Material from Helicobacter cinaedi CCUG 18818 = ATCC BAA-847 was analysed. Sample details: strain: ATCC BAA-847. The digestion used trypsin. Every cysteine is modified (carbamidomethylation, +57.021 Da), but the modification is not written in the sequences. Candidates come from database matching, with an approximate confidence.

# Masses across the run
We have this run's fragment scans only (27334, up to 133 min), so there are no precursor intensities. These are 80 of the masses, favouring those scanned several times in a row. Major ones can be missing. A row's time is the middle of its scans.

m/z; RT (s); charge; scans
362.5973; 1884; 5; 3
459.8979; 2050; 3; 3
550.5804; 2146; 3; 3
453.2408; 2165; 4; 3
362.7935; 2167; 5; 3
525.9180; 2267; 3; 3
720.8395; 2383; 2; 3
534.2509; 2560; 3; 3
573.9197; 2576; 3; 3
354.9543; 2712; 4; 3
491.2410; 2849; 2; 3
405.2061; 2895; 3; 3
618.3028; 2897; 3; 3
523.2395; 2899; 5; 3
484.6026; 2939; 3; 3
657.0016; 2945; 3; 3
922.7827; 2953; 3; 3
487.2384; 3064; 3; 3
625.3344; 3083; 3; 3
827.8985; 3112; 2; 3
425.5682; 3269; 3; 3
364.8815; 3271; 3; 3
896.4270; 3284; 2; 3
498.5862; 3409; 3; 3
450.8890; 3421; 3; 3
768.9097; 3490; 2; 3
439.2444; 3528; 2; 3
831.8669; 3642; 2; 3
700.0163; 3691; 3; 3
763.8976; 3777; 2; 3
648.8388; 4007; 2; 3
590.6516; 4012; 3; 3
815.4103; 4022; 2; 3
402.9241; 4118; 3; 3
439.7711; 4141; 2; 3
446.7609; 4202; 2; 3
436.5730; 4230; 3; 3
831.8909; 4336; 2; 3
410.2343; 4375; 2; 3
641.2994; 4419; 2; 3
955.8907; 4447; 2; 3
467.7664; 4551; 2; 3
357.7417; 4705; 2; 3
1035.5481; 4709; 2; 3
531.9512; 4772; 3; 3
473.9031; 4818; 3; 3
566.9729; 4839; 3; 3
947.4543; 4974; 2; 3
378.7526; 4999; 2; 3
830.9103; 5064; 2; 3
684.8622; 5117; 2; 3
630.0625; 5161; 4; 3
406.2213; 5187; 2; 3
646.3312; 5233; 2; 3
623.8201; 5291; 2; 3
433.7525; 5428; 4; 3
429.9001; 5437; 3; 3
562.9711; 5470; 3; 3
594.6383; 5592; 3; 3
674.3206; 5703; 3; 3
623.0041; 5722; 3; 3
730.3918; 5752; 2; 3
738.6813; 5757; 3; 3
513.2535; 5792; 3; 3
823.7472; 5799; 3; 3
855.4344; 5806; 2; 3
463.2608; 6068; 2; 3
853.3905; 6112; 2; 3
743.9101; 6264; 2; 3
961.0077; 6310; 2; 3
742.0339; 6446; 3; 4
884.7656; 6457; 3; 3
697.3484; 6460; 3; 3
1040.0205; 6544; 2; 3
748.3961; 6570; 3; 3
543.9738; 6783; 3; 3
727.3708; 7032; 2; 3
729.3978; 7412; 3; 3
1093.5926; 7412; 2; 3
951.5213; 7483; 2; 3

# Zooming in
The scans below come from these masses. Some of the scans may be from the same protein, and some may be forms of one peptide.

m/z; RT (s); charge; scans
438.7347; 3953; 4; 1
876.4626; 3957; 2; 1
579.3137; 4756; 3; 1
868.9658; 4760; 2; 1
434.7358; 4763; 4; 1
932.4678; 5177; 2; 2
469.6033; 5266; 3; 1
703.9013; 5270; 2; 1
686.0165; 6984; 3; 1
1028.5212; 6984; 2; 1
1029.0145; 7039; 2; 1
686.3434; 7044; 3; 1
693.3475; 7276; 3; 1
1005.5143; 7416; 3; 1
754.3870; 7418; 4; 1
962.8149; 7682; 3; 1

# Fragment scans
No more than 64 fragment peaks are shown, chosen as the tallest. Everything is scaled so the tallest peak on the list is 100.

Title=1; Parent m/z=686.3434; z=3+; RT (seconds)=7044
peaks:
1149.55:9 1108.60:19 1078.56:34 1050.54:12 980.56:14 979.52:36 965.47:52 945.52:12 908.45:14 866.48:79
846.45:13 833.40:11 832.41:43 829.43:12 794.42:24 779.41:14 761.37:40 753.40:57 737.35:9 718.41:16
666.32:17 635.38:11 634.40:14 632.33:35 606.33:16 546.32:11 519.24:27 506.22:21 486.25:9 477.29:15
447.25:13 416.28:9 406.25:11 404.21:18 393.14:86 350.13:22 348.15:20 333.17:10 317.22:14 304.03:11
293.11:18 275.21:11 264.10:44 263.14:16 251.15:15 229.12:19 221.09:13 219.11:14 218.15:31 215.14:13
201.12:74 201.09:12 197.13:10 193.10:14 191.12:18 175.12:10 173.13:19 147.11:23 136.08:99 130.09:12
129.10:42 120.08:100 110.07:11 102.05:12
Assigned peaks: {"102.05": "imm E", "110.07": "imm H", "120.08": "imm F", "129.10": "y1-H2O", "130.09": "y1-NH3", "147.11": "y1", "201.12": "a2", "218.15": "y2", "229.12": "b2", "333.17": "y3", "348.15": "internal FAE", "404.21": "y4", "519.24": "y5", "632.33": "y6", "666.32": "b6", "761.37": "y7", "779.41": "b7", "832.41": "y8", "908.45": "b8", "965.47": "b9", "1078.56": "b10"}
Candidates:
1) DLTQAHLEGIFAELDAN[Deamidated]AK: 98%

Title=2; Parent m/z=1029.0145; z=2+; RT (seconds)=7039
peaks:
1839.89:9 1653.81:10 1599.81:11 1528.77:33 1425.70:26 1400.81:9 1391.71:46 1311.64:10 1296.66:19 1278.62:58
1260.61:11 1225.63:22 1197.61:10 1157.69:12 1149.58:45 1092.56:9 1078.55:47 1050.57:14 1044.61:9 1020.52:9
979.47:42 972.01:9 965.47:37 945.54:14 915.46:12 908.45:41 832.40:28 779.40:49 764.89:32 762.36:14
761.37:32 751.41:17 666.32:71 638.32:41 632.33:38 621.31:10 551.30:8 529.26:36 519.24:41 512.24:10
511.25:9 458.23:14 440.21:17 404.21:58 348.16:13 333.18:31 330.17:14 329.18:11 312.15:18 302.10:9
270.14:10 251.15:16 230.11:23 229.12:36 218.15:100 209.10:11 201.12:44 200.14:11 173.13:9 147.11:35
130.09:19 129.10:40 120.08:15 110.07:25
Same neutral mass as scan 1, in a different charge state and at about the same time. The peaks in common include scan 1's y1, y2, y3, y4, y5, y6, y7 and y8.
Assigned peaks: {"110.07": "imm H", "120.08": "imm F", "129.10": "y1-H2O", "130.09": "y1-NH3", "147.11": "y1", "200.14": "y2-H2O", "201.12": "a2", "209.10": "internal AH", "218.15": "y2", "229.12": "b2", "230.11": "internal TQ", "251.15": "internal HL", "302.10": "internal DAN[Deamidated]", "312.15": "b3-H2O", "330.17": "b3", "333.18": "y3", "348.16": "internal FAE", "404.21": "y4", "440.21": "b4-H2O", "458.23": "b4", "511.25": "b5-H2O", "512.24": "b5-NH3", "519.24": "y5", "529.26": "b5", "632.33": "y6", "638.32": "a6", "666.32": "b6", "751.41": "a7", "761.37": "y7", "764.89": "y14++", "779.40": "b7", "832.40": "y8", "908.45": "b8", "965.47": "b9", "979.47": "y9", "1078.55": "b10", "1092.56": "y10", "1149.58": "y11", "1225.63": "b11", "1260.61": "y12-H2O", "1278.62": "y12", "1296.66": "b12", "1391.71": "y13", "1425.70": "b13", "1528.77": "y14", "1599.81": "y15", "1653.81": "b15"}
Candidates:
1) DLTQAHLEGIFAELDAN[Deamidated]AK: 99%

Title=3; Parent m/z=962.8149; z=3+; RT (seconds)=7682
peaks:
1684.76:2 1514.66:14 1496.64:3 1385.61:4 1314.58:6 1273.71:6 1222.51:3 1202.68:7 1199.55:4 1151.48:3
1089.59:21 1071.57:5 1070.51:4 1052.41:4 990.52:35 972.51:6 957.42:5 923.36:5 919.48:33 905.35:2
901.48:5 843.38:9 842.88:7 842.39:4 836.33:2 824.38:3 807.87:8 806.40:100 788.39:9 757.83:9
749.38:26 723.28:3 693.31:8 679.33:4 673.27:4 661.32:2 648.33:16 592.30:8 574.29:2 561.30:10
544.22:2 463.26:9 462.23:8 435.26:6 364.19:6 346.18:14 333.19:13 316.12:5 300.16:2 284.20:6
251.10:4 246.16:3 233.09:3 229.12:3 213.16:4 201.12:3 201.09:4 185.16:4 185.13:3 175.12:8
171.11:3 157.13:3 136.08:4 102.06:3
Assigned peaks: {"102.06": "imm E", "136.08": "imm Y", "157.13": "internal AI-CO", "171.11": "internal VA", "175.12": "y1", "185.13": "internal AI", "185.16": "internal LV-CO", "201.09": "internal AE", "201.12": "internal SL", "213.16": "internal LV", "229.12": "internal VE", "233.09": "b2-H2O", "246.16": "y2", "251.10": "b2", "284.20": "internal VAI", "300.16": "internal AEV", "316.12": "internal EDA", "333.19": "y3", "346.18": "b3-H2O", "364.19": "b3", "435.26": "a4", "462.23": "y4", "463.26": "b4", "561.30": "y5", "574.29": "b5-H2O", "592.30": "b5", "648.33": "y6", "661.32": "b6-H2O", "679.33": "b6", "749.38": "y7", "788.39": "y8-H2O", "806.40": "y8", "824.38": "b7-H2O", "842.39": "b7", "901.48": "y9-H2O", "919.48": "y9", "957.42": "b8", "972.51": "y10-H2O", "990.52": "y10", "1070.51": "b9", "1071.57": "y11-H2O", "1089.59": "y11", "1199.55": "b10", "1202.68": "y12", "1273.71": "y13", "1314.58": "b11", "1385.61": "b12", "1496.64": "b13-H2O", "1514.66": "b13", "1684.76": "b15"}
Candidates:
1) YSLVESYDLEDAEVAIVALGTSVESAR: 99%

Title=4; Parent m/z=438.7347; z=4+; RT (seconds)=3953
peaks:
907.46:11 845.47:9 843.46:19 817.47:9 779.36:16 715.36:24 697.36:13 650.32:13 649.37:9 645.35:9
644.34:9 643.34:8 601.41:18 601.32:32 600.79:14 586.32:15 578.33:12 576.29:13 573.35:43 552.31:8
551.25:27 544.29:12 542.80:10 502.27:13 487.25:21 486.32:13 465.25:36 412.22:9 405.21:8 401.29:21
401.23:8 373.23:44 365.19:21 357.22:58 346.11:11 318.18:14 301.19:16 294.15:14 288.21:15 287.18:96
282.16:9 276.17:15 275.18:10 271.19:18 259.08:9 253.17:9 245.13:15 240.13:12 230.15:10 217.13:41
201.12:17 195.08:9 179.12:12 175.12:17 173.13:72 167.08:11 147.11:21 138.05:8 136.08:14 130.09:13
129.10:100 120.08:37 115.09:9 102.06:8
Assigned peaks: {"102.06": "imm E", "120.08": "imm F", "129.10": "y1-H2O", "130.09": "y1-NH3", "147.11": "y1", "173.13": "a2", "179.12": "b3++", "201.12": "b2", "230.15": "y2-CH4SO", "294.15": "y2", "301.19": "y3-CH4SO", "357.22": "b3", "365.19": "y3", "401.23": "b10+++", "405.21": "internal FKE", "487.25": "y5-CH4SO", "502.27": "internal PFKE", "542.80": "b9-H2O++", "544.29": "y10-CH4SO++", "551.25": "y5", "576.29": "y10++", "586.32": "y6-CH4SO", "650.32": "y6", "715.36": "y7-CH4SO", "779.36": "y7", "817.47": "a7", "843.46": "y8-CH4SO", "845.47": "b7", "907.46": "y8"}
Candidates:
1) SLRPFPFKEVGEAM[Oxidation]K: 99%

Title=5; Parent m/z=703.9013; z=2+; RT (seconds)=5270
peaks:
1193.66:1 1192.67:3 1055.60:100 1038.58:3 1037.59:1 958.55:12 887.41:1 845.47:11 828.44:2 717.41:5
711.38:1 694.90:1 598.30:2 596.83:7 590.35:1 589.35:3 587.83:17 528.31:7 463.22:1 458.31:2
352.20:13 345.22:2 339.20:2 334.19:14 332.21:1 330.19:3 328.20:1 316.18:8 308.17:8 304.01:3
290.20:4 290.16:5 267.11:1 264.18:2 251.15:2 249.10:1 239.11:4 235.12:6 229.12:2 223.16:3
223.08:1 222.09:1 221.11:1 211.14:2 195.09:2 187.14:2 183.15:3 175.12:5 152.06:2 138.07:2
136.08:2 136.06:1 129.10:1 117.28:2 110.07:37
Assigned peaks: {"110.07": "imm H", "175.12": "y1", "183.15": "internal PL-CO", "187.14": "a2", "211.14": "internal PL", "221.11": "internal TH-H2O", "235.12": "internal HP", "239.11": "internal TH", "328.20": "y3-NH3", "334.19": "b3-H2O", "339.20": "internal PLQ", "345.22": "y3", "352.20": "b3", "458.31": "y4", "528.31": "y9++", "589.35": "y5", "596.83": "y10++", "598.30": "internal PLQQM", "694.90": "p-H2O++", "717.41": "y6", "828.44": "y7-NH3", "845.47": "y7", "958.55": "y8", "1038.58": "y9-NH3", "1055.60": "y9", "1192.67": "y10"}
Candidates:
1) LTHPLQQMLGLR: 99%

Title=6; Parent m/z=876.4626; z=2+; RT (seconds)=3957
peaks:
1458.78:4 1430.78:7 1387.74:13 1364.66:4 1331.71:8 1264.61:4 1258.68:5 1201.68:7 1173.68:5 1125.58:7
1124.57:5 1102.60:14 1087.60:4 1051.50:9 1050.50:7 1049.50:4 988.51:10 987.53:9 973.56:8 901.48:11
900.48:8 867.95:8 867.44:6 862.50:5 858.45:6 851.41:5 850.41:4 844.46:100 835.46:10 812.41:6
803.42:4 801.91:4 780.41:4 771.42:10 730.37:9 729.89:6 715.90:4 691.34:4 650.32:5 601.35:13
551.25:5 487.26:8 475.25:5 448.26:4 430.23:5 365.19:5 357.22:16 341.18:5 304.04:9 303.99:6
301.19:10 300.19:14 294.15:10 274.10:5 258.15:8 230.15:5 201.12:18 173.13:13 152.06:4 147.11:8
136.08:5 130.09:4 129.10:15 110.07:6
The same neutral mass as scan 4, at another charge and at about the same time. Recurring here: that scan's b2, b3, y1, y2, y3, y5 and y6.
Assigned peaks: {"129.10": "y1-H2O", "130.09": "y1-NH3", "147.11": "y1", "173.13": "a2", "201.12": "b2", "230.15": "y2-CH4SO", "294.15": "y2", "301.19": "y3-CH4SO", "357.22": "b3", "365.19": "y3", "430.23": "y4-CH4SO", "487.26": "y5-CH4SO", "551.25": "y5", "601.35": "b5", "650.32": "y6", "729.89": "b13++", "803.42": "b14++", "844.46": "p-CH4SO++", "867.44": "p-H2O++", "867.95": "p-NH3++", "973.56": "b8", "1102.60": "b9", "1173.68": "a10", "1201.68": "b10", "1258.68": "b11", "1331.71": "y12-CH4SO", "1387.74": "b12", "1430.78": "a13", "1458.78": "b13"}
Candidates:
1) SLRPFPFKEVGEAM[Oxidation]K: 99%

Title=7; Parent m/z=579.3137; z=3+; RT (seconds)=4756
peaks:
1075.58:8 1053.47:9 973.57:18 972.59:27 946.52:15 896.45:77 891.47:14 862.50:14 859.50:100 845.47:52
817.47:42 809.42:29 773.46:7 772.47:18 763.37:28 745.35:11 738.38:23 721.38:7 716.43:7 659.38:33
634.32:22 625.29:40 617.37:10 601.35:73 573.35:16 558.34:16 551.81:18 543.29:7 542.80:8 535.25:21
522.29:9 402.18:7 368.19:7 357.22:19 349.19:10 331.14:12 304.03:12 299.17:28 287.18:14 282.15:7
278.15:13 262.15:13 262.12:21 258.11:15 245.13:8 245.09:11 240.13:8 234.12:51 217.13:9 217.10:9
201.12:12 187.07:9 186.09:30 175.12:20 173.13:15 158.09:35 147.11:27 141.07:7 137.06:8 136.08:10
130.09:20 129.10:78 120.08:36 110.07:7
Compared with scan 4, this peptide measures about 15.99 Da lighter. Shared peaks include that scan's b2, b3, b7 and y1. Shifted by that mass: that scan's y2 to 278.15, y3 to 349.19, y5 to 535.25, y6 to 634.32, y7 to 763.37.
Assigned peaks: {"120.08": "imm F", "129.10": "y1-H2O", "130.09": "y1-NH3", "147.11": "y1", "173.13": "a2", "201.12": "b2", "258.11": "internal GEA", "278.15": "y2", "349.19": "y3", "357.22": "b3", "535.25": "y5", "542.80": "b9-H2O++", "543.29": "b9-NH3++", "551.81": "b9++", "573.35": "a5", "601.35": "b5", "634.32": "y6", "721.38": "b13-NH3++", "745.35": "y7-H2O", "763.37": "y7", "817.47": "a7", "845.47": "b7", "891.47": "y8"}
Candidates:
1) SLRPFPFKEVGEAMK: 99%
Looks chimeric with: NAISITGNVLR (2+, m/z 579.34): y1 175.12, b2 186.09, b3 299.17, y5 558.34, y6 659.38, y7 772.47, y8 859.50, y9 972.59

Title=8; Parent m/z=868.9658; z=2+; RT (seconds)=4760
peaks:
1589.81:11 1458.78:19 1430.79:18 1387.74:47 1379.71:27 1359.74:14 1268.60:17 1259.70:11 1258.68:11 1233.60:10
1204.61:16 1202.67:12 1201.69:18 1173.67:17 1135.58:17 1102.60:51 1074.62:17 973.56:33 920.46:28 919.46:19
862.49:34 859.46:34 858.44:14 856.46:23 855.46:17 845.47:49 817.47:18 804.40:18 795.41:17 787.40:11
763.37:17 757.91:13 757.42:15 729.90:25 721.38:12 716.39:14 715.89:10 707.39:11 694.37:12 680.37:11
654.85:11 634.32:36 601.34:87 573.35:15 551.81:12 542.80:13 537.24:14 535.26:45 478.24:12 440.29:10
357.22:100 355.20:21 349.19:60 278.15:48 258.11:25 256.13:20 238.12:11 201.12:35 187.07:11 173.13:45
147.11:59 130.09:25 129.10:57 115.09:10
Assigned peaks: {"129.10": "y1-H2O", "130.09": "y1-NH3", "147.11": "y1", "173.13": "a2", "187.07": "internal GE", "201.12": "b2", "258.11": "internal GEA", "278.15": "y2", "349.19": "y3", "357.22": "b3", "478.24": "y4", "535.26": "y5", "542.80": "b9-H2O++", "551.81": "b9++", "573.35": "a5", "601.34": "b5", "634.32": "y6", "694.37": "b12++", "721.38": "b13-NH3++", "729.90": "b13++", "763.37": "y7", "795.41": "b14++", "817.47": "a7", "845.47": "b7", "859.46": "p-H2O++", "973.56": "b8", "1074.62": "a9", "1102.60": "b9", "1135.58": "y10", "1201.69": "b10", "1359.74": "a12", "1379.71": "y12", "1387.74": "b12", "1458.78": "b13", "1589.81": "b14"}
Candidates:
1) SLRPFPFKEVGEAMK picked at isotope +1: 99%

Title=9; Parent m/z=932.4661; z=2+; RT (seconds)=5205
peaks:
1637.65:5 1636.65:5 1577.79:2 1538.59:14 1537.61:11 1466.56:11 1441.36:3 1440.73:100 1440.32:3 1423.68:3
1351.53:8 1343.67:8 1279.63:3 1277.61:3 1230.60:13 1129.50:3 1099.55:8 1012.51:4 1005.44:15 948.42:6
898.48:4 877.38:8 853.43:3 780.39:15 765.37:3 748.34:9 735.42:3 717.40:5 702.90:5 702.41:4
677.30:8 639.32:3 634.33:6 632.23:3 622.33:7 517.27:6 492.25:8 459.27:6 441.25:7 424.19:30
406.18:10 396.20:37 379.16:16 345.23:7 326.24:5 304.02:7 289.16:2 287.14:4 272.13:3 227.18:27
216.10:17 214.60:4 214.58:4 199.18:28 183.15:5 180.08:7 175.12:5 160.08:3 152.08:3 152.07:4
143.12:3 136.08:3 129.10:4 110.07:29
Assigned peaks: {"110.07": "imm H", "136.08": "imm Y", "175.12": "y1", "216.10": "b3", "272.13": "y3-NH3", "287.14": "b4", "289.16": "y3", "396.20": "a5", "406.18": "b5-H2O", "424.19": "b5", "459.27": "y5", "622.33": "y6", "634.33": "b7", "735.42": "y7", "765.37": "b8", "780.39": "y14-H2O++", "853.43": "y16++", "898.48": "y8", "1012.51": "y9", "1099.55": "y10", "1129.50": "b11", "1230.60": "y11", "1343.67": "y12", "1440.73": "y13", "1577.79": "y14"}
Candidates:
1) SAGAHPIMSNYIYGLGGR: 99%

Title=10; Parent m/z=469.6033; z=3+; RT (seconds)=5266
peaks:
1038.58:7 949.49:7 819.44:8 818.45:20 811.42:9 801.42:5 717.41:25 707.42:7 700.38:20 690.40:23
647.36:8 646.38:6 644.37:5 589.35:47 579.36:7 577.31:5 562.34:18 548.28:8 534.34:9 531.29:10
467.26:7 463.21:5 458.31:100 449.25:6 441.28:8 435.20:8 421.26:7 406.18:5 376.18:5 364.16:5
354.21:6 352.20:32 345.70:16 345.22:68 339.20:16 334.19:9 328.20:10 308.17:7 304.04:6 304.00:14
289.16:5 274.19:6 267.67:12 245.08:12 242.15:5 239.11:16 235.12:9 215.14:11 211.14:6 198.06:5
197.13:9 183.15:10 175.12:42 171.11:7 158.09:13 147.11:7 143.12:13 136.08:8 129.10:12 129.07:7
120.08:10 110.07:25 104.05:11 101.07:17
The same neutral mass as scan 5, at another charge and at about the same time. Recurring here: scan 5's b3, y1, y3, y4, y5 and y6.
Assigned peaks: {"101.07": "imm Q", "104.05": "imm M", "110.07": "imm H", "143.12": "internal LG-CO", "158.09": "y1-NH3", "171.11": "internal LG", "175.12": "y1", "183.15": "internal PL-CO", "197.13": "b2-H2O", "211.14": "internal PL", "215.14": "b2", "235.12": "internal HP", "239.11": "internal TH", "242.15": "internal LQ", "328.20": "y3-NH3", "334.19": "b3-H2O", "339.20": "internal PLQ", "345.22": "y3", "345.70": "b6++", "352.20": "b3", "421.26": "a4", "441.28": "y4-NH3", "449.25": "b4", "458.31": "y4", "467.26": "internal PLQQ", "534.34": "a5", "562.34": "b5", "589.35": "y5", "647.36": "y11++", "690.40": "b6", "700.38": "y6-NH3", "717.41": "y6", "801.42": "b7-NH3", "818.45": "b7", "949.49": "b8", "1038.58": "y9-NH3"}
Candidates:
1) LTHPLQQMLGLR: 99%

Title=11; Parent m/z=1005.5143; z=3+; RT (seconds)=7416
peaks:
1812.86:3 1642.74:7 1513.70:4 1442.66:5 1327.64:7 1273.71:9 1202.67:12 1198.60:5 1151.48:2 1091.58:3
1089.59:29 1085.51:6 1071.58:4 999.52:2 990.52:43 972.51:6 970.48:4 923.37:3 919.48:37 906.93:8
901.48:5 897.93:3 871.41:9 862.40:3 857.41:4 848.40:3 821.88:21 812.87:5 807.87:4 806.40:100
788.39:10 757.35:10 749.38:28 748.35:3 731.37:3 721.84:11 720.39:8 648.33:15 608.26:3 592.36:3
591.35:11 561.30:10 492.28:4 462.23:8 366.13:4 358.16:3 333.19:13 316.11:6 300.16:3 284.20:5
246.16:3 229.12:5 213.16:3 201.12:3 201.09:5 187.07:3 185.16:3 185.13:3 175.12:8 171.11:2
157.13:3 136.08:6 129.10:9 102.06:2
Compared with scan 3, this peptide measures about 128.10 Da heavier. Recurring here: that scan's y6, y7, y8, y9, y10, y11, y12 and y13. Shifted by that mass: that scan's b3 to 492.28 (b4 here), b4 to 591.35 (b5 here), b5 to 720.39 (b6 here), b7 to 970.48 (b8 here), b8 to 1085.51 (b9 here).
Assigned peaks: {"102.06": "imm E", "136.08": "imm Y", "157.13": "internal AI-CO", "171.11": "internal VA", "175.12": "y1", "185.13": "internal AI", "185.16": "internal LV-CO", "187.07": "internal DA", "201.09": "internal AE", "201.12": "internal SL", "213.16": "internal LV", "229.12": "internal VE", "246.16": "y2", "284.20": "internal VAI", "300.16": "internal AEV", "316.11": "internal EDA", "333.19": "y3", "358.16": "internal DLE", "366.13": "internal SYD", "462.23": "y4", "492.28": "b4", "561.30": "y5", "591.35": "b5", "648.33": "y6", "720.39": "b6", "721.84": "b12++", "731.37": "y7-H2O", "748.35": "b13-H2O++", "749.38": "y7", "757.35": "b13++", "788.39": "y8-H2O", "806.40": "y8", "812.87": "b14-H2O++", "821.88": "b14++", "862.40": "b15-H2O++", "871.41": "b15++", "897.93": "b16-H2O++", "901.48": "y9-H2O", "906.93": "b16++", "919.48": "y9", "970.48": "b8", "972.51": "y10-H2O", "990.52": "y10", "1071.58": "y11-H2O", "1085.51": "b9", "1089.59": "y11", "1198.60": "b10", "1202.67": "y12", "1273.71": "y13", "1327.64": "b11", "1442.66": "b12", "1513.70": "b13", "1642.74": "b14", "1812.86": "b16"}
Candidates:
1) KYSLVESYDLEDAEVAIVALGTSVESAR: 99%

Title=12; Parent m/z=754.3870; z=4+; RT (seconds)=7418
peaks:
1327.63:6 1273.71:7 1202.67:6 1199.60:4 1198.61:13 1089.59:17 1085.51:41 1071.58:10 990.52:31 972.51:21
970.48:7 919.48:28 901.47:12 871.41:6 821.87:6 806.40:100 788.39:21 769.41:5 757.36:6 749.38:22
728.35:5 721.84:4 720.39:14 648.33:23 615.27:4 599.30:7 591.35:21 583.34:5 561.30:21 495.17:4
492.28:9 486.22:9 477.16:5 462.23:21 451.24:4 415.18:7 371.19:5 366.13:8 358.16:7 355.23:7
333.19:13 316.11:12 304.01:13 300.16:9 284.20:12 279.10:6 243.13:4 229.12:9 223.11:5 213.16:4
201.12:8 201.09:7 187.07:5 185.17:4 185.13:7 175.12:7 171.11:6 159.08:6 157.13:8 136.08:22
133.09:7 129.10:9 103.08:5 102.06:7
Same neutral mass as scan 11, at another charge and at about the same time. Shared peaks include that scan's y6, y7, y8, y9, y10, y11, y12 and y13.
Assigned peaks: {"102.06": "imm E", "136.08": "imm Y", "157.13": "internal AI-CO", "159.08": "internal GT", "171.11": "internal VA", "175.12": "y1", "185.13": "internal AI", "185.17": "internal LV-CO", "187.07": "internal DA", "201.09": "internal AE", "201.12": "internal SL", "213.16": "internal LV", "223.11": "y4-NH3++", "229.12": "internal VE", "243.13": "internal LE", "279.10": "internal YD", "284.20": "internal VAI", "300.16": "internal AEV", "316.11": "internal EDA", "333.19": "y3", "355.23": "internal AIVA", "358.16": "internal DLE", "366.13": "internal SYD", "371.19": "internal AEVA", "415.18": "internal DAEV", "451.24": "y9-H2O++", "462.23": "y4", "492.28": "b4", "495.17": "internal ESYD", "561.30": "y5", "591.35": "b5", "648.33": "y6", "720.39": "b6", "721.84": "b12++", "749.38": "y7", "757.36": "b13++", "788.39": "y8-H2O", "806.40": "y8", "821.87": "b14++", "871.41": "b15++", "901.47": "y9-H2O", "919.48": "y9", "970.48": "b8", "972.51": "y10-H2O", "990.52": "y10", "1071.58": "y11-H2O", "1085.51": "b9", "1089.59": "y11", "1198.61": "b10", "1202.67": "y12", "1273.71": "y13", "1327.63": "b11"}
Candidates:
1) KYSLVESYDLEDAEVAIVALGTSVESAR: 99%

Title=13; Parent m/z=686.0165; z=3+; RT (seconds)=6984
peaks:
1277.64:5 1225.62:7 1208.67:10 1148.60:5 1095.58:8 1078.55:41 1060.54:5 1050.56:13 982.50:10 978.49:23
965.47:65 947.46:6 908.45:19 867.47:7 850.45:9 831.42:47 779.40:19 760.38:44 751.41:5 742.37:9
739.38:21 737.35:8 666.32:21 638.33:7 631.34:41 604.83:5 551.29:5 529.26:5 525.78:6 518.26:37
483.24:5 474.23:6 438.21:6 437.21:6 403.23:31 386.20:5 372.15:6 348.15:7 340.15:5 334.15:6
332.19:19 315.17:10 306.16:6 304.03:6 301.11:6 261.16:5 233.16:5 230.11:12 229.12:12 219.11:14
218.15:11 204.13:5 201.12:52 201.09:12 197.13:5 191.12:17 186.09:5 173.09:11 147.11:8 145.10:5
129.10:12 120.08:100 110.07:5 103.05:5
Compared with scan 1, the neutral mass is about 0.98 Da lighter. Shared peaks include scan 1's b2, b6, b7, b8, b9, b10, y1 and y2. Moved by the same mass: scan 1's y3 to 332.19, y4 to 403.23, y5 to 518.26, y6 to 631.34, y7 to 760.38.
Assigned peaks: {"110.07": "imm H", "120.08": "imm F", "129.10": "y1-H2O", "147.11": "y1", "186.09": "internal AN", "191.12": "internal FA-CO", "201.12": "a2", "218.15": "y2", "219.11": "internal FA", "229.12": "b2", "230.11": "internal TQ", "233.16": "internal IF-CO", "261.16": "internal IF", "301.11": "internal DAN", "315.17": "y3-NH3", "332.19": "y3", "348.15": "internal FAE", "372.15": "internal DANA", "386.20": "y4-NH3", "403.23": "y4", "437.21": "internal HLEG", "438.21": "internal TQAH", "474.23": "b9-H2O++", "483.24": "b9++", "518.26": "y5", "529.26": "b5", "631.34": "y6", "638.33": "a6", "666.32": "b6", "742.37": "y7-H2O", "751.41": "a7", "760.38": "y7", "779.40": "b7", "831.42": "y8", "908.45": "b8", "947.46": "b9-H2O", "965.47": "b9", "978.49": "y9", "1050.56": "a10", "1060.54": "b10-H2O", "1078.55": "b10", "1148.60": "y11", "1225.62": "b11", "1277.64": "y12"}
Candidates:
1) DLTQAHLEGIFAELDANAK: 99%
Looks chimeric with: ATTQWFILLDKPFYQGK (3+, m/z 686.03): b2 173.09, y2 204.13, y6 739.38, y7 867.47, y8 982.50, y9 1095.58, y10 1208.67

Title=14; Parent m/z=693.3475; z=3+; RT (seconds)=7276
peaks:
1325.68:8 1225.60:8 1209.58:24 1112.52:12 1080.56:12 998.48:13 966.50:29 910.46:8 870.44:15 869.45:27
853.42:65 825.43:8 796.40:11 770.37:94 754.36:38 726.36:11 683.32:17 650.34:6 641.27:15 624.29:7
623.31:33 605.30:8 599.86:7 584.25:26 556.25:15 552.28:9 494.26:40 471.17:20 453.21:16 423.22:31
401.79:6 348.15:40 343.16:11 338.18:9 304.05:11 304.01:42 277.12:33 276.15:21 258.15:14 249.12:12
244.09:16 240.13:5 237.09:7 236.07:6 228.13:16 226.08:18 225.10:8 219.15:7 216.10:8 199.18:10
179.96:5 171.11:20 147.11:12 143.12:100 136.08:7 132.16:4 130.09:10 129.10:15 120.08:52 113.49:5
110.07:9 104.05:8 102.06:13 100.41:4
Assigned peaks: {"102.06": "imm E", "104.05": "imm M", "110.07": "imm H", "120.08": "imm F", "129.10": "y1-H2O", "130.09": "y1-NH3", "143.12": "a2", "147.11": "y1", "171.11": "b2", "216.10": "internal NE-CO", "225.10": "internal SH", "226.08": "internal NE-H2O", "228.13": "internal IN", "244.09": "internal NE", "249.12": "internal FE-CO", "258.15": "y2-H2O", "276.15": "y2", "277.12": "internal FE", "338.18": "internal SHI", "343.16": "internal NEV", "348.15": "internal FEA", "423.22": "y3", "453.21": "internal DSHI", "471.17": "internal MDSH", "494.26": "y4", "605.30": "b11++", "623.31": "y5", "641.27": "b6", "726.36": "a7", "754.36": "b7", "770.37": "y6", "825.43": "a8", "853.42": "b8", "869.45": "y7", "966.50": "b9", "998.48": "y8", "1080.56": "b10", "1112.52": "y9", "1209.58": "b11", "1225.60": "y10"}
Candidates:
1) GIMDSHIVINEVFEAFEK: 99%

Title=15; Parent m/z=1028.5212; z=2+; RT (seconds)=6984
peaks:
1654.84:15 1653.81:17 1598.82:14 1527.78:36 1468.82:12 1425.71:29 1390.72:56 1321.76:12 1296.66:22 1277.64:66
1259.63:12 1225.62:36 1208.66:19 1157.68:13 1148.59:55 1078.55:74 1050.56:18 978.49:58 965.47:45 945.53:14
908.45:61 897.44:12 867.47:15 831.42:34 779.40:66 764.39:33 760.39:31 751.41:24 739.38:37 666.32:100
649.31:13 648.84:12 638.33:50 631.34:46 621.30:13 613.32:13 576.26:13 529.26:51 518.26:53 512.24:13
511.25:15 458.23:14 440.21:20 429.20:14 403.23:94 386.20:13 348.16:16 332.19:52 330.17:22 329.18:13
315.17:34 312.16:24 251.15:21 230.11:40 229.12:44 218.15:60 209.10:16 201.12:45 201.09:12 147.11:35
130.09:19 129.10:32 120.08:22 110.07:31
The same neutral mass as scan 13, at another charge and at about the same time. Recurring here: that scan's y4, y5, y6, y7, y8, y9, y11 and y12.
Assigned peaks: {"110.07": "imm H", "120.08": "imm F", "129.10": "y1-H2O", "130.09": "y1-NH3", "147.11": "y1", "201.09": "internal AE", "201.12": "a2", "209.10": "internal AH", "218.15": "y2", "229.12": "b2", "230.11": "internal TQ", "251.15": "internal HL", "312.16": "b3-H2O", "315.17": "y3-NH3", "330.17": "b3", "332.19": "y3", "348.16": "internal FAE", "386.20": "y4-NH3", "403.23": "y4", "429.20": "internal AELD", "440.21": "b4-H2O", "458.23": "b4", "511.25": "b5-H2O", "512.24": "b5-NH3", "518.26": "y5", "529.26": "b5", "613.32": "b11++", "631.34": "y6", "638.33": "a6", "648.84": "b12++", "666.32": "b6", "751.41": "a7", "760.39": "y7", "764.39": "y14++", "779.40": "b7", "831.42": "y8", "908.45": "b8", "965.47": "b9", "978.49": "y9", "1050.56": "a10", "1078.55": "b10", "1148.59": "y11", "1225.62": "b11", "1259.63": "y12-H2O", "1277.64": "y12", "1296.66": "b12", "1390.72": "y13", "1425.71": "b13", "1527.78": "y14", "1598.82": "y15", "1653.81": "b15"}
Candidates:
1) DLTQAHLEGIFAELDANAK: 99%

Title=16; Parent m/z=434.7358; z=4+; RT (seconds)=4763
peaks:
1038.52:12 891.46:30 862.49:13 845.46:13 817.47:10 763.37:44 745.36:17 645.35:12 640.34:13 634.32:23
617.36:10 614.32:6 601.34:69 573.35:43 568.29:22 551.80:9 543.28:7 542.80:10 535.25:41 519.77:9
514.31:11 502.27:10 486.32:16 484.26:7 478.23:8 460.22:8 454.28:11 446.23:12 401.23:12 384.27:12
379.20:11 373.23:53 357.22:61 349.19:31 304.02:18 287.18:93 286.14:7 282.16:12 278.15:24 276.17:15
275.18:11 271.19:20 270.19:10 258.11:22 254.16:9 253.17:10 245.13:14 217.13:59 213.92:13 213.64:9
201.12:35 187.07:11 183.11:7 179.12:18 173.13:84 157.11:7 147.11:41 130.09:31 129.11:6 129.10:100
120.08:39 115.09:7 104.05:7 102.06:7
Same neutral mass as scan 7, at another charge and at about the same time. The peaks in common include scan 7's b9++, y1, y2, y3, y5, y6, y7 and y8.
Assigned peaks: {"102.06": "imm E", "104.05": "imm M", "120.08": "imm F", "129.10": "y1-H2O", "129.11": "imm R", "130.09": "y1-NH3", "147.11": "y1", "173.13": "a2", "179.12": "b3++", "183.11": "b2-H2O", "187.07": "internal GE", "201.12": "b2", "217.13": "internal PF-CO", "245.13": "internal PF", "254.16": "internal RP", "258.11": "internal GEA", "270.19": "internal LR", "276.17": "internal FK", "278.15": "y2", "286.14": "internal EVG", "349.19": "y3", "357.22": "b3", "379.20": "y10+++", "401.23": "b10+++", "446.23": "y8++", "454.28": "b4", "460.22": "y4-H2O", "478.23": "y4", "502.27": "internal PFKE", "514.31": "internal LRPF", "519.77": "y9++", "535.25": "y5", "542.80": "b9-H2O++", "551.80": "b9++", "568.29": "y10++", "573.35": "a5", "601.34": "b5", "634.32": "y6", "745.36": "y7-H2O", "763.37": "y7", "817.47": "a7", "845.46": "b7", "891.46": "y8", "1038.52": "y9"}
Candidates:
1) SLRPFPFKEVGEAMK: 99%

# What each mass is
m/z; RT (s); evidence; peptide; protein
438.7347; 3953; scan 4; SLRPFPFKEVGEAM[Oxidation]K; porA
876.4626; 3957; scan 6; SLRPFPFKEVGEAM[Oxidation]K; porA
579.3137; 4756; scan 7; SLRPFPFKEVGEAMK; porA
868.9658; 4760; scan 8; SLRPFPFKEVGEAMK picked at isotope +1; porA
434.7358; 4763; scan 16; SLRPFPFKEVGEAMK; porA
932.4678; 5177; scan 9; SAGAHPIMSNYIYGLGGR; porA
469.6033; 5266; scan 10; LTHPLQQMLGLR; porA
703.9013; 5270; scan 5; LTHPLQQMLGLR; porA
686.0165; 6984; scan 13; DLTQAHLEGIFAELDANAK; porA
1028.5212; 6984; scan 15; DLTQAHLEGIFAELDANAK; porA
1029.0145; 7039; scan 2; DLTQAHLEGIFAELDAN[Deamidated]AK; porA
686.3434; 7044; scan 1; DLTQAHLEGIFAELDAN[Deamidated]AK; porA
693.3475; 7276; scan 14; GIMDSHIVINEVFEAFEK; porA
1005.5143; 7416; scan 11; KYSLVESYDLEDAEVAIVALGTSVESAR; porA
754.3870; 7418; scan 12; KYSLVESYDLEDAEVAIVALGTSVESAR; porA
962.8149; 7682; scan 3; YSLVESYDLEDAEVAIVALGTSVESAR; porA

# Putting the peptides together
- Scans 1, 2, 3, 4, 5, 6, 7, 8, 9, 10, 11, 12, 13, 14, 15 and 16: 7 peptides of Pyruvate flavodoxin oxidoreductase subunit alpha (porA, A0AAI8MHN1). These scans cover residues 234-251, 256-283, 304-318, 348-384 and 388-399 of its 406 residues.